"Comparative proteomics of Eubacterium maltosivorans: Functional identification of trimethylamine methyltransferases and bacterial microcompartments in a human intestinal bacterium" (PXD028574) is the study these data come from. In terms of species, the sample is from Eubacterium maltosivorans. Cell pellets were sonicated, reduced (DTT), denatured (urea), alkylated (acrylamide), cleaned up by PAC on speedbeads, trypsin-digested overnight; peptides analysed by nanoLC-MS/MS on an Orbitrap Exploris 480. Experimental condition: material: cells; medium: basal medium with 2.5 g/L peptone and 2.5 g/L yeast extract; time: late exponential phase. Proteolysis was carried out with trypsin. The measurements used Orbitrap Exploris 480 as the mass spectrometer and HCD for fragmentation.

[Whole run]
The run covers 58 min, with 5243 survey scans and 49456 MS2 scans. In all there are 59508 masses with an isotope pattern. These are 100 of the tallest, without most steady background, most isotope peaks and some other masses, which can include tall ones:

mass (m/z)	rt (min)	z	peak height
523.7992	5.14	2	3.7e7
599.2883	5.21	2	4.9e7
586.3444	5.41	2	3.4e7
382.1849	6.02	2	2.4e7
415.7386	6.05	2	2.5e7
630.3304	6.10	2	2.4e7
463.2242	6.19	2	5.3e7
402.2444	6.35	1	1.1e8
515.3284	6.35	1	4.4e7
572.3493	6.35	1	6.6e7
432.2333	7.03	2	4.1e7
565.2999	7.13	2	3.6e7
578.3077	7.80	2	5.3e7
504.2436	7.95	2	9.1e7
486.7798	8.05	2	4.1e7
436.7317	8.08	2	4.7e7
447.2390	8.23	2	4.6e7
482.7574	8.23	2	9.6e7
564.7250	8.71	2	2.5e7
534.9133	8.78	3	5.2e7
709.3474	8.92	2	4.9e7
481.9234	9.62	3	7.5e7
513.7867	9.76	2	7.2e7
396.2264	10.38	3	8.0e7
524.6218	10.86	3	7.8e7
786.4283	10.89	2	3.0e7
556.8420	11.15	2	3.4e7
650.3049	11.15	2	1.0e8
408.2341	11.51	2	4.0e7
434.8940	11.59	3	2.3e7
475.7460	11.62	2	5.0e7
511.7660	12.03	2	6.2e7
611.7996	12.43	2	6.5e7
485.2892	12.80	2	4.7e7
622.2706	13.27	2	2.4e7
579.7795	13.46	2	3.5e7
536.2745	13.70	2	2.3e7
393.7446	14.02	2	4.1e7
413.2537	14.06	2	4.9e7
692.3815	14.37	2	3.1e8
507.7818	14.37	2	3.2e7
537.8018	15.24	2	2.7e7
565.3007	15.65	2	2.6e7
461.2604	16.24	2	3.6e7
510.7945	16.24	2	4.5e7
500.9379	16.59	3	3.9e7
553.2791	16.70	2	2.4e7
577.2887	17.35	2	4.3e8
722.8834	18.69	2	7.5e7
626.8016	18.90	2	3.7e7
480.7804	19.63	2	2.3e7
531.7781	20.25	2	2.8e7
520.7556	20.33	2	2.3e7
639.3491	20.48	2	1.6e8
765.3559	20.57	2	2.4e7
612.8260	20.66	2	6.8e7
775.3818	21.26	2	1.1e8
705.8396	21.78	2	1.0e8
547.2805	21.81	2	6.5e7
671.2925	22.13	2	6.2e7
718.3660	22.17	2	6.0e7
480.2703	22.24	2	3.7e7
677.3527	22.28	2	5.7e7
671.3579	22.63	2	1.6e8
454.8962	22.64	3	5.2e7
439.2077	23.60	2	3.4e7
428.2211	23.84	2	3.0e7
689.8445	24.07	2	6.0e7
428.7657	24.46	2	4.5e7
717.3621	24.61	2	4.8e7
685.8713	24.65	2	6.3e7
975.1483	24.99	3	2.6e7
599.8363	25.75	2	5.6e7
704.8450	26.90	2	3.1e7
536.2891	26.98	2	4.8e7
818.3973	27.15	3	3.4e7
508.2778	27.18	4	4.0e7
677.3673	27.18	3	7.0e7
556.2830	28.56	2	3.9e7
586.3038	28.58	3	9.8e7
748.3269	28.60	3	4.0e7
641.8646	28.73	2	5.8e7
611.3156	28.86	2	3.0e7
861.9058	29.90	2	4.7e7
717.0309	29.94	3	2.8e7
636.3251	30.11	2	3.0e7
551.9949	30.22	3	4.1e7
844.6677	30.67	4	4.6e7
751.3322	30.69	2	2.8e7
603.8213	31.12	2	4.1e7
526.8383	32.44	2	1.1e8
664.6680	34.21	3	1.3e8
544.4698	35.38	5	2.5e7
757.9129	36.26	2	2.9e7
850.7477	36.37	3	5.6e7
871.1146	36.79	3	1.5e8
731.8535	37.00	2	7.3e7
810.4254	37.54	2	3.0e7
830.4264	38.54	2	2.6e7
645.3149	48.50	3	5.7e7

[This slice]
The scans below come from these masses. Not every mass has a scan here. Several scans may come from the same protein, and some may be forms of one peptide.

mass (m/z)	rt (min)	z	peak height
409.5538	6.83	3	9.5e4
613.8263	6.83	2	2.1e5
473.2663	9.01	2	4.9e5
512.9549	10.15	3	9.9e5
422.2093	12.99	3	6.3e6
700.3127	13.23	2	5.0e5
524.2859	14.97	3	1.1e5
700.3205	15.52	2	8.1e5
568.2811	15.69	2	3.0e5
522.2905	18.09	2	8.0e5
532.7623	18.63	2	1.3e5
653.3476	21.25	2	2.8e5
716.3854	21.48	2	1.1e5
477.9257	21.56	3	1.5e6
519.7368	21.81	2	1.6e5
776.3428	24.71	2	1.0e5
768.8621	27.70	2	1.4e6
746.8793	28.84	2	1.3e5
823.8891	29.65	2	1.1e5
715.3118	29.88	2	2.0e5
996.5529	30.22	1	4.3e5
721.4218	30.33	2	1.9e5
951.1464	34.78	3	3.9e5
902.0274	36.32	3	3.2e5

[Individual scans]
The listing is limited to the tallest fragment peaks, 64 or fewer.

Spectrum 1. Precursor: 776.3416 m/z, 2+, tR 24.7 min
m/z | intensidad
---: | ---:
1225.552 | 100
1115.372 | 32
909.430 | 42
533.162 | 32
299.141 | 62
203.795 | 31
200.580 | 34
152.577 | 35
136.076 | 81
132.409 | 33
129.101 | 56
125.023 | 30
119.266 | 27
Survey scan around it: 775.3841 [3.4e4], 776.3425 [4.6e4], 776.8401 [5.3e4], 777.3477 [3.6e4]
Assignment: YYGGCVYVDEVER, 60% or none of these, 40%
Source protein: Serine hydroxymethyltransferase (glyA, A0A4P9C8K9), if the peptide is right
Fragment assignments:
1225.552,y11
136.076,imm(Y)
299.141,a2
909.430,y7

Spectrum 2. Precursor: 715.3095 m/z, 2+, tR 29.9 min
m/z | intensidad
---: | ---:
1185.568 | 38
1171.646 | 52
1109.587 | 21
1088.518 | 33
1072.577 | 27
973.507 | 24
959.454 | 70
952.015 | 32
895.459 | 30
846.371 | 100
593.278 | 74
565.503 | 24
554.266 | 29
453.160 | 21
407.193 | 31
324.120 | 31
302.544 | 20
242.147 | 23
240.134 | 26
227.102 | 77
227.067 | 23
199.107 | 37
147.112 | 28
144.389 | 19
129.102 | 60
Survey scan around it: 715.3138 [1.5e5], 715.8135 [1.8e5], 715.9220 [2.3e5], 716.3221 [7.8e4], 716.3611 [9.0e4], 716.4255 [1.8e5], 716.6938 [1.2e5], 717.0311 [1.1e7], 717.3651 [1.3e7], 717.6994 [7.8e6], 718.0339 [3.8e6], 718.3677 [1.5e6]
Assignment: EDPEIYEFMEK, 99%
Source protein: Serine hydroxymethyltransferase (glyA, A0A4P9C8K9)
Fragment assignments:
846.371,y6
227.102,internal PE
593.278,y9++
959.454,y7
129.102,y1-H2O
1185.568,y9
199.107,internal PE-CO
1088.518,y8
407.193,y3
324.120,b3-H2O
554.266,y4
147.112,y1
227.067,b2-H2O
453.160,b4-H2O

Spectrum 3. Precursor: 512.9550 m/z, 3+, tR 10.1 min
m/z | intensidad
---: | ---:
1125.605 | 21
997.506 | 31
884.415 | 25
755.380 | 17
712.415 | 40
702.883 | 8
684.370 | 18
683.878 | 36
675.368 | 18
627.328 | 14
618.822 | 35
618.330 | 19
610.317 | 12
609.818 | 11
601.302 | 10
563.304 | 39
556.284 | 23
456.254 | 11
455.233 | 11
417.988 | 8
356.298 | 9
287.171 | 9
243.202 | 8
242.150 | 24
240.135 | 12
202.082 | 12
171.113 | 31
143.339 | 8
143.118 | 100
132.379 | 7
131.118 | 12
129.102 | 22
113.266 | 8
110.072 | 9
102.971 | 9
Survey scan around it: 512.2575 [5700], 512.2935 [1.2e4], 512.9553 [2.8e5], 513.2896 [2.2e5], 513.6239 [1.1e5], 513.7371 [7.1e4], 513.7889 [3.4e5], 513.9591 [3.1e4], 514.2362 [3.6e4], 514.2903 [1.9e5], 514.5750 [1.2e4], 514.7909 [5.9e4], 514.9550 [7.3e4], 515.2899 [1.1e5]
Assignment: AVIQKIEAQTGNHK, 99%
Source protein: Hydrolase (CPZ25_008270, A0A4P9C7H4)
Fragment assignments:
143.118,a2
563.304,y10++
683.878,y12++
618.822,b12-NH3++
171.113,b2
997.506,y9
884.415,y8
242.150,internal IQ
556.284,y5
129.102,y1-H2O
1125.605,y10
618.330,b12-H2O++
675.368,y12-NH3++
755.380,y7
627.328,y11++
455.233,y4
456.254,y12+++
110.072,imm(H)

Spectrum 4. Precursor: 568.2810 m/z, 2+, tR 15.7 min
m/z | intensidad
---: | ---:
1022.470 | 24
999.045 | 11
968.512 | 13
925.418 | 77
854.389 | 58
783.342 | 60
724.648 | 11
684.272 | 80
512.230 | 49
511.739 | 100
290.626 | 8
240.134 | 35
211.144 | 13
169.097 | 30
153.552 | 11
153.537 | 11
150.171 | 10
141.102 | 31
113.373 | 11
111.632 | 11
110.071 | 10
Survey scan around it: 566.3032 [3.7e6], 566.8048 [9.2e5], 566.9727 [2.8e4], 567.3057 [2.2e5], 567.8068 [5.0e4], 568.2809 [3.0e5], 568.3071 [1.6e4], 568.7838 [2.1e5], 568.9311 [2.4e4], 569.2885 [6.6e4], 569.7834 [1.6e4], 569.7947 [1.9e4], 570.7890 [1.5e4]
Assignment: IPAAVGDYC[Propionamide]R, 70% or none of these, 30%
Source protein: Glutamine synthetase (CPZ25_011200, A0A4P9CAY2), if the peptide is right
Fragment assignments:
511.739,y9++
684.272,y5
925.418,y8
783.342,y6
854.389,y7
512.230,y3
240.134,internal PAA
141.102,internal PA-CO
169.097,internal PA
1022.470,y9
211.144,b2

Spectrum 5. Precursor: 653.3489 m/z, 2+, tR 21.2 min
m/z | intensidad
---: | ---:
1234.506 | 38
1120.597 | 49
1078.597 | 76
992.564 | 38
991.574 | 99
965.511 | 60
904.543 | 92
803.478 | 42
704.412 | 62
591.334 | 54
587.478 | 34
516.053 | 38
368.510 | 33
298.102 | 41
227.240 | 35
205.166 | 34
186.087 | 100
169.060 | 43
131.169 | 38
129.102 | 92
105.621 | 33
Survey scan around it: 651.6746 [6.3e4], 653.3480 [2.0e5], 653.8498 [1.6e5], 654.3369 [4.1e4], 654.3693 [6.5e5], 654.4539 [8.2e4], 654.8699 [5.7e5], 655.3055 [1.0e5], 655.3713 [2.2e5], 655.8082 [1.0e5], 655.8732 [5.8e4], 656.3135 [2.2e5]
Assignment: ANESTVITTLEK, 99%
Source protein: Precorrin-3B C(17)-methyltransferase (cobJ, A0A4V1GMD6)
Fragment assignments:
186.087,b2
991.574,y9
129.102,y1-H2O
904.543,y8
704.412,y6
591.334,y5
1120.597,y10
169.060,b2-NH3
803.478,y7
298.102,b3-NH3

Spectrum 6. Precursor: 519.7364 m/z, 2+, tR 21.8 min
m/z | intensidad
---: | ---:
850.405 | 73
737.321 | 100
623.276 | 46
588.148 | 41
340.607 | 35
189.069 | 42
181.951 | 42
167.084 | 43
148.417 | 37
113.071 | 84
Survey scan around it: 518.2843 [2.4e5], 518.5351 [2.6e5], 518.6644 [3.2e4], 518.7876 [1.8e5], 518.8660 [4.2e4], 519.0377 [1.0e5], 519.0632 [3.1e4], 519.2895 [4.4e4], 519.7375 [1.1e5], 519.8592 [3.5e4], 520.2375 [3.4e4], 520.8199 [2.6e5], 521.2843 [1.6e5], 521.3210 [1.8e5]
Assignment: GMLNFEDGR, 90%
Source protein: Glycerol-3-phosphate dehydrogenase (CPZ25_007525, A0A4P9C951)
Fragment assignments:
737.321,y6
850.405,y7
623.276,y5
189.069,b2

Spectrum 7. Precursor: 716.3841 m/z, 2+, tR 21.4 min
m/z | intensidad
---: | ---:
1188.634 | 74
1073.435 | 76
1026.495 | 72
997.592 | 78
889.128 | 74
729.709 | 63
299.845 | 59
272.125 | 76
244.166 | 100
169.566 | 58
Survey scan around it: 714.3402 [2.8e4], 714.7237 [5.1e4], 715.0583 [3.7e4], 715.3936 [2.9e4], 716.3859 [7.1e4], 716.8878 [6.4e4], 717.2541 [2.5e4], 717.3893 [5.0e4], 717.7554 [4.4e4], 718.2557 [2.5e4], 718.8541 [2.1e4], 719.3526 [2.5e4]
Assignment: AAEYFIDKLHPK, 90%
Source protein: Hydrolase (CPZ25_008270, A0A4P9C7H4)
Fragment assignments:
244.166,y2
997.592,y8
272.125,b3

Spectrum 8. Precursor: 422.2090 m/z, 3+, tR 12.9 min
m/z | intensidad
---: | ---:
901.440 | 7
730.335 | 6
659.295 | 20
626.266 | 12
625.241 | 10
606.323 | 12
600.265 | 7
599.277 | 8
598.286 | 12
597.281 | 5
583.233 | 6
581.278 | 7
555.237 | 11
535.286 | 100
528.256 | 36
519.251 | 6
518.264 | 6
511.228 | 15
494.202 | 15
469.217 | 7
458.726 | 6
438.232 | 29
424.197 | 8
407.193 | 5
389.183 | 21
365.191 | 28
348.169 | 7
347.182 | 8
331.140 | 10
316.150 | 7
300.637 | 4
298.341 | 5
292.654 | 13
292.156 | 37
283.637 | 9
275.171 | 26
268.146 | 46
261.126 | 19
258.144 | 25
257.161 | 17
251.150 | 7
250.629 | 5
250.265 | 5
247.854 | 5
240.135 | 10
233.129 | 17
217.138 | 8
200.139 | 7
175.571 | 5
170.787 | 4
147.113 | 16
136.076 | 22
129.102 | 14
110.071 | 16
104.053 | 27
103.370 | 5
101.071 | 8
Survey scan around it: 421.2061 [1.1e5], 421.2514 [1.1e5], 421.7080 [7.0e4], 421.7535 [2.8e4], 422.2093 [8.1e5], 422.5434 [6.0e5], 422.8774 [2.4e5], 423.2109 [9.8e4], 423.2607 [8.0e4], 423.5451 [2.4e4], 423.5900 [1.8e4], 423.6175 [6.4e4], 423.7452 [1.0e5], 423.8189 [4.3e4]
Assignment: NIHYMAPYQK, 99%
Source protein: Hydrolase (CPZ25_008270, A0A4P9C7H4)
Fragment assignments:
535.286,y4
268.146,y4++
528.256,b4
438.232,y3
365.191,b3
104.053,imm(M)
275.171,y2
258.144,y2-NH3
136.076,imm(Y)
389.183,internal PYQ
659.295,b5
257.161,y2-H2O
110.071,imm(H)
147.113,y1
511.228,b4-NH3
129.102,y1-H2O
606.323,y5
101.071,imm(Q)
347.182,b3-H2O
200.139,a2
348.169,b3-NH3
251.150,internal IH
518.264,y4-NH3
730.335,b6
519.251,y8++

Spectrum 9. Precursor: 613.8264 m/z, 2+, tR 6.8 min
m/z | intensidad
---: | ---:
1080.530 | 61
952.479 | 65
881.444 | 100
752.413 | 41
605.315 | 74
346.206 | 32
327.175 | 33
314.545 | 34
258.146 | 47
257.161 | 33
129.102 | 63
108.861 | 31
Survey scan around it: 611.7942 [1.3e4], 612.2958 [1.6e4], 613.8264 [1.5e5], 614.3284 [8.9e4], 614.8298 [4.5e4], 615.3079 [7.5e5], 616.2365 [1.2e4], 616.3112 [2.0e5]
Assignment: GRPDNIVEAQK, 99%
Source protein: Precorrin-3B C(17)-methyltransferase (cobJ, A0A4V1GMD6)
Fragment assignments:
881.444,b8
605.315,prec-NH3++
952.479,b9
129.102,y1-H2O
1080.530,b10
258.146,y2-NH3
752.413,b7
327.175,b6++
257.161,y2-H2O
346.206,y3

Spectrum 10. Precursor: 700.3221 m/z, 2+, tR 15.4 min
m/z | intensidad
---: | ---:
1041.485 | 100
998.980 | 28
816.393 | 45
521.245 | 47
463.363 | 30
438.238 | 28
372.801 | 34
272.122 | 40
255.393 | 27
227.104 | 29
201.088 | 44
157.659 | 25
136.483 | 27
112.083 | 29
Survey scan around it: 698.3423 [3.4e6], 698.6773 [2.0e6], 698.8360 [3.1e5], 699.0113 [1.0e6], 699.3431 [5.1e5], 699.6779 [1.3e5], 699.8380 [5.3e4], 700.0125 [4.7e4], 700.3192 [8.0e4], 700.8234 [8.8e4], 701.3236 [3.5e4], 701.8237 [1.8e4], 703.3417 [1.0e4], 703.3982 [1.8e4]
Assignment: EAASPEFTEYQK, 90%
Source protein: Serine hydroxymethyltransferase (glyA, A0A4P9C8K9)
Fragment assignments:
1041.485,y8
521.245,y8++
201.088,b2
272.122,b3
438.238,y3

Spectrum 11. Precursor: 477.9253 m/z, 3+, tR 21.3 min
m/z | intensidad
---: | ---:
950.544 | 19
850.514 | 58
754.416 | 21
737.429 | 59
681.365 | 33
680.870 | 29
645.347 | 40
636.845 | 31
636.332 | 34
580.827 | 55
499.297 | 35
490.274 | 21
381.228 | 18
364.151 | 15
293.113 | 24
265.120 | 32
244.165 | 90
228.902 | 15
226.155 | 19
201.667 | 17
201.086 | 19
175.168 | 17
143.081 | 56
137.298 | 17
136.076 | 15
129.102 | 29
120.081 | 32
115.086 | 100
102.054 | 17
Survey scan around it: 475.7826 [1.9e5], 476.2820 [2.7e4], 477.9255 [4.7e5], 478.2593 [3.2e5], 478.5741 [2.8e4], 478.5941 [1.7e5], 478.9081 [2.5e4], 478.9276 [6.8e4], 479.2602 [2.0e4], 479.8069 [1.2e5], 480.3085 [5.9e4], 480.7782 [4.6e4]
Assignment: AAEYFIDKLHPK, 99%
Source protein: Hydrolase (CPZ25_008270, A0A4P9C7H4)
Fragment assignments:
115.086,a2
244.165,y2
737.429,y6
850.514,y7
143.081,b2
580.827,y9++
645.347,y10++
499.297,y8++
120.081,imm(F)
265.120,internal EY-CO
129.102,y1-H2O
680.870,y11++
293.113,internal EY
201.086,internal AE
226.155,y2-H2O
381.228,y3
102.054,imm(E)
364.151,internal AEY
136.076,imm(Y)

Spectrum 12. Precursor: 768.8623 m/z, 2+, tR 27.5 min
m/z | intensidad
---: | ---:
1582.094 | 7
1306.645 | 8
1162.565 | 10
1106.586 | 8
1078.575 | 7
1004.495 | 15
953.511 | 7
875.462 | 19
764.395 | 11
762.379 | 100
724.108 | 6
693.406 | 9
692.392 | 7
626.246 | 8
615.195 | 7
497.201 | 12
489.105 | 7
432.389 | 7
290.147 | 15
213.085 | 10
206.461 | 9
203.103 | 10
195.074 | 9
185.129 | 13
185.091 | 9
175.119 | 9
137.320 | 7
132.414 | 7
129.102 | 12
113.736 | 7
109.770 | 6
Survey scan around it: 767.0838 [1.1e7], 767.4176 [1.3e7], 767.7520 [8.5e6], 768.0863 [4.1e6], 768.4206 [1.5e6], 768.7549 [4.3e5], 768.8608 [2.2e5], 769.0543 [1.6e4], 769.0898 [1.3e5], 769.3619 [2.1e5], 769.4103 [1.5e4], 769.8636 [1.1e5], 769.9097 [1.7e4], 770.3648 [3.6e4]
Assignment: ETGSGTEIPLFDDR, 99%
Source protein: Hydrolase (CPZ25_008270, A0A4P9C7H4)
Fragment assignments:
762.379,y6
875.462,y7
290.147,y2
1004.495,y8
1162.565,y10
203.103,a2
213.085,b2-H2O
175.119,y1
1306.645,y12

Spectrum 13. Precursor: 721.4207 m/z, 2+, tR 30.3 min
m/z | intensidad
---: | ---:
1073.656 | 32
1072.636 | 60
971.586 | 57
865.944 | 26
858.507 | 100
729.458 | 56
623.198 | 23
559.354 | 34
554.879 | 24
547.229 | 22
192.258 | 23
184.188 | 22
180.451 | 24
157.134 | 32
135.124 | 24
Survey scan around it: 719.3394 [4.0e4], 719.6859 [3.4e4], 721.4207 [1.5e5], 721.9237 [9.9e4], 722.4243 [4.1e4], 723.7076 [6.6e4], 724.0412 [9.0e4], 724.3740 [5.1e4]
Assignment: LAGQTLEAVVIATR, 90%
Source protein: Glycerol-3-phosphate dehydrogenase (CPZ25_007525, A0A4P9C951)
Fragment assignments:
858.507,y8
1072.636,y10
971.586,y9
729.458,y7
559.354,y5
157.134,a2

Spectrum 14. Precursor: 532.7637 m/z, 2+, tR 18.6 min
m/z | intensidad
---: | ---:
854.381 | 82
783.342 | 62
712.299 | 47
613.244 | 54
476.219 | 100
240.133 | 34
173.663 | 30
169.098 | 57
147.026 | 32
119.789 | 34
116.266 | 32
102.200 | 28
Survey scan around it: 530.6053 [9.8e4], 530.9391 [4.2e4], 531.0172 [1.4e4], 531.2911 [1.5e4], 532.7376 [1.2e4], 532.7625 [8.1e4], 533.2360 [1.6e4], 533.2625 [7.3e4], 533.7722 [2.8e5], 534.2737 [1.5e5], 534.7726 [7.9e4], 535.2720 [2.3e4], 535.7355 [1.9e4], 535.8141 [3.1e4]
Assignment: IPAAVGDYCR, 99%
Source protein: Glutamine synthetase (CPZ25_011200, A0A4P9CAY2)
Fragment assignments:
476.219,y9++
854.381,y8
783.342,y7
169.098,internal PA
613.244,y5
712.299,y6
240.133,internal PAA

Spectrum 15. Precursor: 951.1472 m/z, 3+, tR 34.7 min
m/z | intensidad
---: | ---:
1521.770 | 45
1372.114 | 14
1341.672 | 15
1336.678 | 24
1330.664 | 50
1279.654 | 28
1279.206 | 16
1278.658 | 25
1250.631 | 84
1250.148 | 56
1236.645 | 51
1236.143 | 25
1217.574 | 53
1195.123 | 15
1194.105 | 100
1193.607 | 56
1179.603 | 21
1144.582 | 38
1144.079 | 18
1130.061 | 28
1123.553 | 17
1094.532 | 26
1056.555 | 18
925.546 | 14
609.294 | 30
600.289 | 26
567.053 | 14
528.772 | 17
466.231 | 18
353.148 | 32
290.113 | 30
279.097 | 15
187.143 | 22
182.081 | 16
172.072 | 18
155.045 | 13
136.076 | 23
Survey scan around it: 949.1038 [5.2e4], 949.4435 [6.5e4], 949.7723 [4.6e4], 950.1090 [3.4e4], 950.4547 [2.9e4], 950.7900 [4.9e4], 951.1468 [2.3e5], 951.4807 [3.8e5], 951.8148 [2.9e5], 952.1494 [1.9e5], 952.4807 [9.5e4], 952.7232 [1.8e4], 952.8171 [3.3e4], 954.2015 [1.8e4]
Assignment: TLANRETGSGTEIPLFDDRNVVIGNY, 90%
Source protein: Hydrolase (CPZ25_008270, A0A4P9C7H4)
Fragment assignments:
1194.105,b22++ isotope
1250.148,b23++
1193.607,b22++
1217.574,b12
1330.664,b13
1521.770,y13
1144.582,b21++ isotope
353.148,y3
609.294,b12++
600.289,b12-H2O++
1094.532,b20++
1278.658,b24++
136.076,imm(Y)
187.143,a2
172.072,internal GN
1144.079,b21++
466.231,y4
182.081,y1
279.097,y2-NH3

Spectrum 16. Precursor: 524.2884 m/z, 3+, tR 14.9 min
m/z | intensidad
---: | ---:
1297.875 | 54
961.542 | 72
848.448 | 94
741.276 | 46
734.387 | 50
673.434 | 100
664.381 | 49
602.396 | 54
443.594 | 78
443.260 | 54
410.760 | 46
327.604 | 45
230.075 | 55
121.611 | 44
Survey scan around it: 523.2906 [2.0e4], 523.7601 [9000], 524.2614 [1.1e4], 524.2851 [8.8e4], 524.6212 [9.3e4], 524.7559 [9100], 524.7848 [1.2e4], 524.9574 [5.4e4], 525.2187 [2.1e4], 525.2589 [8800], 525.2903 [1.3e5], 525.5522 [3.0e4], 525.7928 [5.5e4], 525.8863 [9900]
Assignment: AGDPGVLIASSEKAQK, 60% or none of these, 40%
Source protein: UDP-glucose 4-epimerase (galE, A0A4P9C6I2), if the peptide is right
Fragment assignments:
848.448,y8
443.594,y13+++ isotope
961.542,y9
443.260,y13+++
664.381,y13++

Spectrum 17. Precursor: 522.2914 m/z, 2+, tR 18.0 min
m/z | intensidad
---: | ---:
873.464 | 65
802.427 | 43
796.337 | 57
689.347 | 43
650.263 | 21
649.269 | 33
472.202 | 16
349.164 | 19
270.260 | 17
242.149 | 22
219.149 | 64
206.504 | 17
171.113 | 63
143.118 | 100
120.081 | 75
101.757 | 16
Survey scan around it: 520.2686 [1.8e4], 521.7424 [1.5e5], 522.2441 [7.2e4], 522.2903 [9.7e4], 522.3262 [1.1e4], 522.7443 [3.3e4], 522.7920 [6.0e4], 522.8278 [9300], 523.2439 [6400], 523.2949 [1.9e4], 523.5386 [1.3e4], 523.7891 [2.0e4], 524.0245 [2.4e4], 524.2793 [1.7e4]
Assignment: GIALDENIAK, 90%
Source protein: Aspartokinase (CPZ25_007905, A0A4P9C7B1)
Fragment assignments:
143.118,a2
873.464,y8
171.113,b2
802.427,y7
689.347,y6
242.149,b3
472.202,internal LDEN

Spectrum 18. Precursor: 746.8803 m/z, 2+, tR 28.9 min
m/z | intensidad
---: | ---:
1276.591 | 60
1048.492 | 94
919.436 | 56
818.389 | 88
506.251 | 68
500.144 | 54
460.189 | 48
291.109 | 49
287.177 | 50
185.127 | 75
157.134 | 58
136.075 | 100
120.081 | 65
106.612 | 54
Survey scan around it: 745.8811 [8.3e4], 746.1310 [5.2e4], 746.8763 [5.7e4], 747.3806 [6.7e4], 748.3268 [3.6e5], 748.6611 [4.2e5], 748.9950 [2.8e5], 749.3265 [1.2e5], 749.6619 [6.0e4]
Assignment: AIFIETPTNPMMK, 90%
Source protein: PLP-dependent transferase (CPZ25_018575, A0A4P9CCD2)
Fragment assignments:
1048.492,y9
818.389,y7
185.127,b2
506.251,y4
120.081,imm(F)
157.134,a2
919.436,y8

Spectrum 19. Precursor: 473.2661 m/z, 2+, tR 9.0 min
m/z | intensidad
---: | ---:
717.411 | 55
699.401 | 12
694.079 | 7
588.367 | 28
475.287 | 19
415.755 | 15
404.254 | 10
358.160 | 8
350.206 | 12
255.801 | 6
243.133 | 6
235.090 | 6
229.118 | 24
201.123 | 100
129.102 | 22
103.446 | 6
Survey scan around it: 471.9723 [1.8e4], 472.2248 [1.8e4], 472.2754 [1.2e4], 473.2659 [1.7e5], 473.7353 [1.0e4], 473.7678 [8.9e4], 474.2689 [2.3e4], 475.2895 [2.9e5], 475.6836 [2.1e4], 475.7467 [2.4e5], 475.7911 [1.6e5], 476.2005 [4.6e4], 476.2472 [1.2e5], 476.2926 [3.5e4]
Assignment: DLELAKEK, 99%
Source protein: Serine hydroxymethyltransferase (glyA, A0A4P9C8K9)
Fragment assignments:
201.123,a2
717.411,y6
588.367,y5
229.118,b2
129.102,y1-H2O
475.287,y4
415.755,y7++
350.206,y6-H2O++
699.401,y6-H2O
404.254,y3
358.160,b3
243.133,internal LE

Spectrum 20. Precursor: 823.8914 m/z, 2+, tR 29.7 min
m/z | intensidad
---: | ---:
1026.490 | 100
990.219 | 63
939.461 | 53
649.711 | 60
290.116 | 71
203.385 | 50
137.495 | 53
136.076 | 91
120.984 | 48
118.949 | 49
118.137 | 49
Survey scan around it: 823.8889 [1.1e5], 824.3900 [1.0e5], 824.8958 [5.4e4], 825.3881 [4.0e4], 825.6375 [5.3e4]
Assignment: YSGALESADNIMTFK, 60% or none of these, 40%
Source protein: Glutamine synthetase (CPZ25_011200, A0A4P9CAY2), if the peptide is right
Fragment assignments:
1026.490,y9
136.076,imm(Y)
290.116,b3-H2O
939.461,y8

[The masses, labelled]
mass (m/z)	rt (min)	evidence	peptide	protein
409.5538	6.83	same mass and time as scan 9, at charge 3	GRPDNIVEAQK	cobJ
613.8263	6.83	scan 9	GRPDNIVEAQK	cobJ
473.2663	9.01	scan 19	DLELAKEK	glyA
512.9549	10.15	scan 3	AVIQKIEAQTGNHK	Hydrolase (A0A4P9C7H4)
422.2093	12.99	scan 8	NIHYMAPYQK	Hydrolase (A0A4P9C7H4)
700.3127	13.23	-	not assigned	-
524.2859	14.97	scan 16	AGDPGVLIASSEKAQK (uncertain)	galE, if the peptide is right
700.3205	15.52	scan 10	EAASPEFTEYQK	glyA
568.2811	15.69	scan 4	IPAAVGDYC[Propionamide]R (uncertain)	Glutamine synthetase (A0A4P9CAY2), if the peptide is right
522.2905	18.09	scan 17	GIALDENIAK	Aspartokinase (A0A4P9C7B1)
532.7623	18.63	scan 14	IPAAVGDYCR	Glutamine synthetase (A0A4P9CAY2)
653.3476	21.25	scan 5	ANESTVITTLEK	cobJ
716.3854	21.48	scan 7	AAEYFIDKLHPK	Hydrolase (A0A4P9C7H4)
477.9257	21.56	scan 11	AAEYFIDKLHPK	Hydrolase (A0A4P9C7H4)
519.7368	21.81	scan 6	GMLNFEDGR	Glycerol-3-phosphate dehydrogenase (A0A4P9C951)
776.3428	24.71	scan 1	YYGGCVYVDEVER (uncertain)	glyA, if the peptide is right
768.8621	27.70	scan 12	ETGSGTEIPLFDDR	Hydrolase (A0A4P9C7H4)
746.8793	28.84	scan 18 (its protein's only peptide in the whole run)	AIFIETPTNPMMK	PLP-dependent transferase (A0A4P9CCD2) (rests on one peptide)
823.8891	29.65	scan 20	YSGALESADNIMTFK (uncertain)	Glutamine synthetase (A0A4P9CAY2), if the peptide is right
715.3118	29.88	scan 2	EDPEIYEFMEK	glyA
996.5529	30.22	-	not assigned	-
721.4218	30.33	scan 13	LAGQTLEAVVIATR	Glycerol-3-phosphate dehydrogenase (A0A4P9C951)
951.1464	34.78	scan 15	TLANRETGSGTEIPLFDDRNVVIGNY	Hydrolase (A0A4P9C7H4)
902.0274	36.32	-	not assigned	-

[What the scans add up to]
- Scans 2, 10 and 19: 3 peptides of Serine hydroxymethyltransferase (glyA, A0A4P9C8K9). These scans cover residues 9-19, 274-285 and 390-397 of its 409 residues. Scan 1 may belong here too.
- Scans 3, 7, 8, 11, 12 and 15: 5 peptides of Hydrolase (CPZ25_008270, A0A4P9C7H4). These scans cover residues 79-88, 147-160, 179-190 and 206-231 of its 231 residues.
- Scans 5 and 9: 2 peptides of Precorrin-3B C(17)-methyltransferase (cobJ, A0A4V1GMD6). These scans cover residues 168-178 and 199-210 of its 246 residues.
- Scans 6 and 13: 2 peptides of Glycerol-3-phosphate dehydrogenase (CPZ25_007525, A0A4P9C951). These scans cover residues 109-117 and 286-299 of its 346 residues.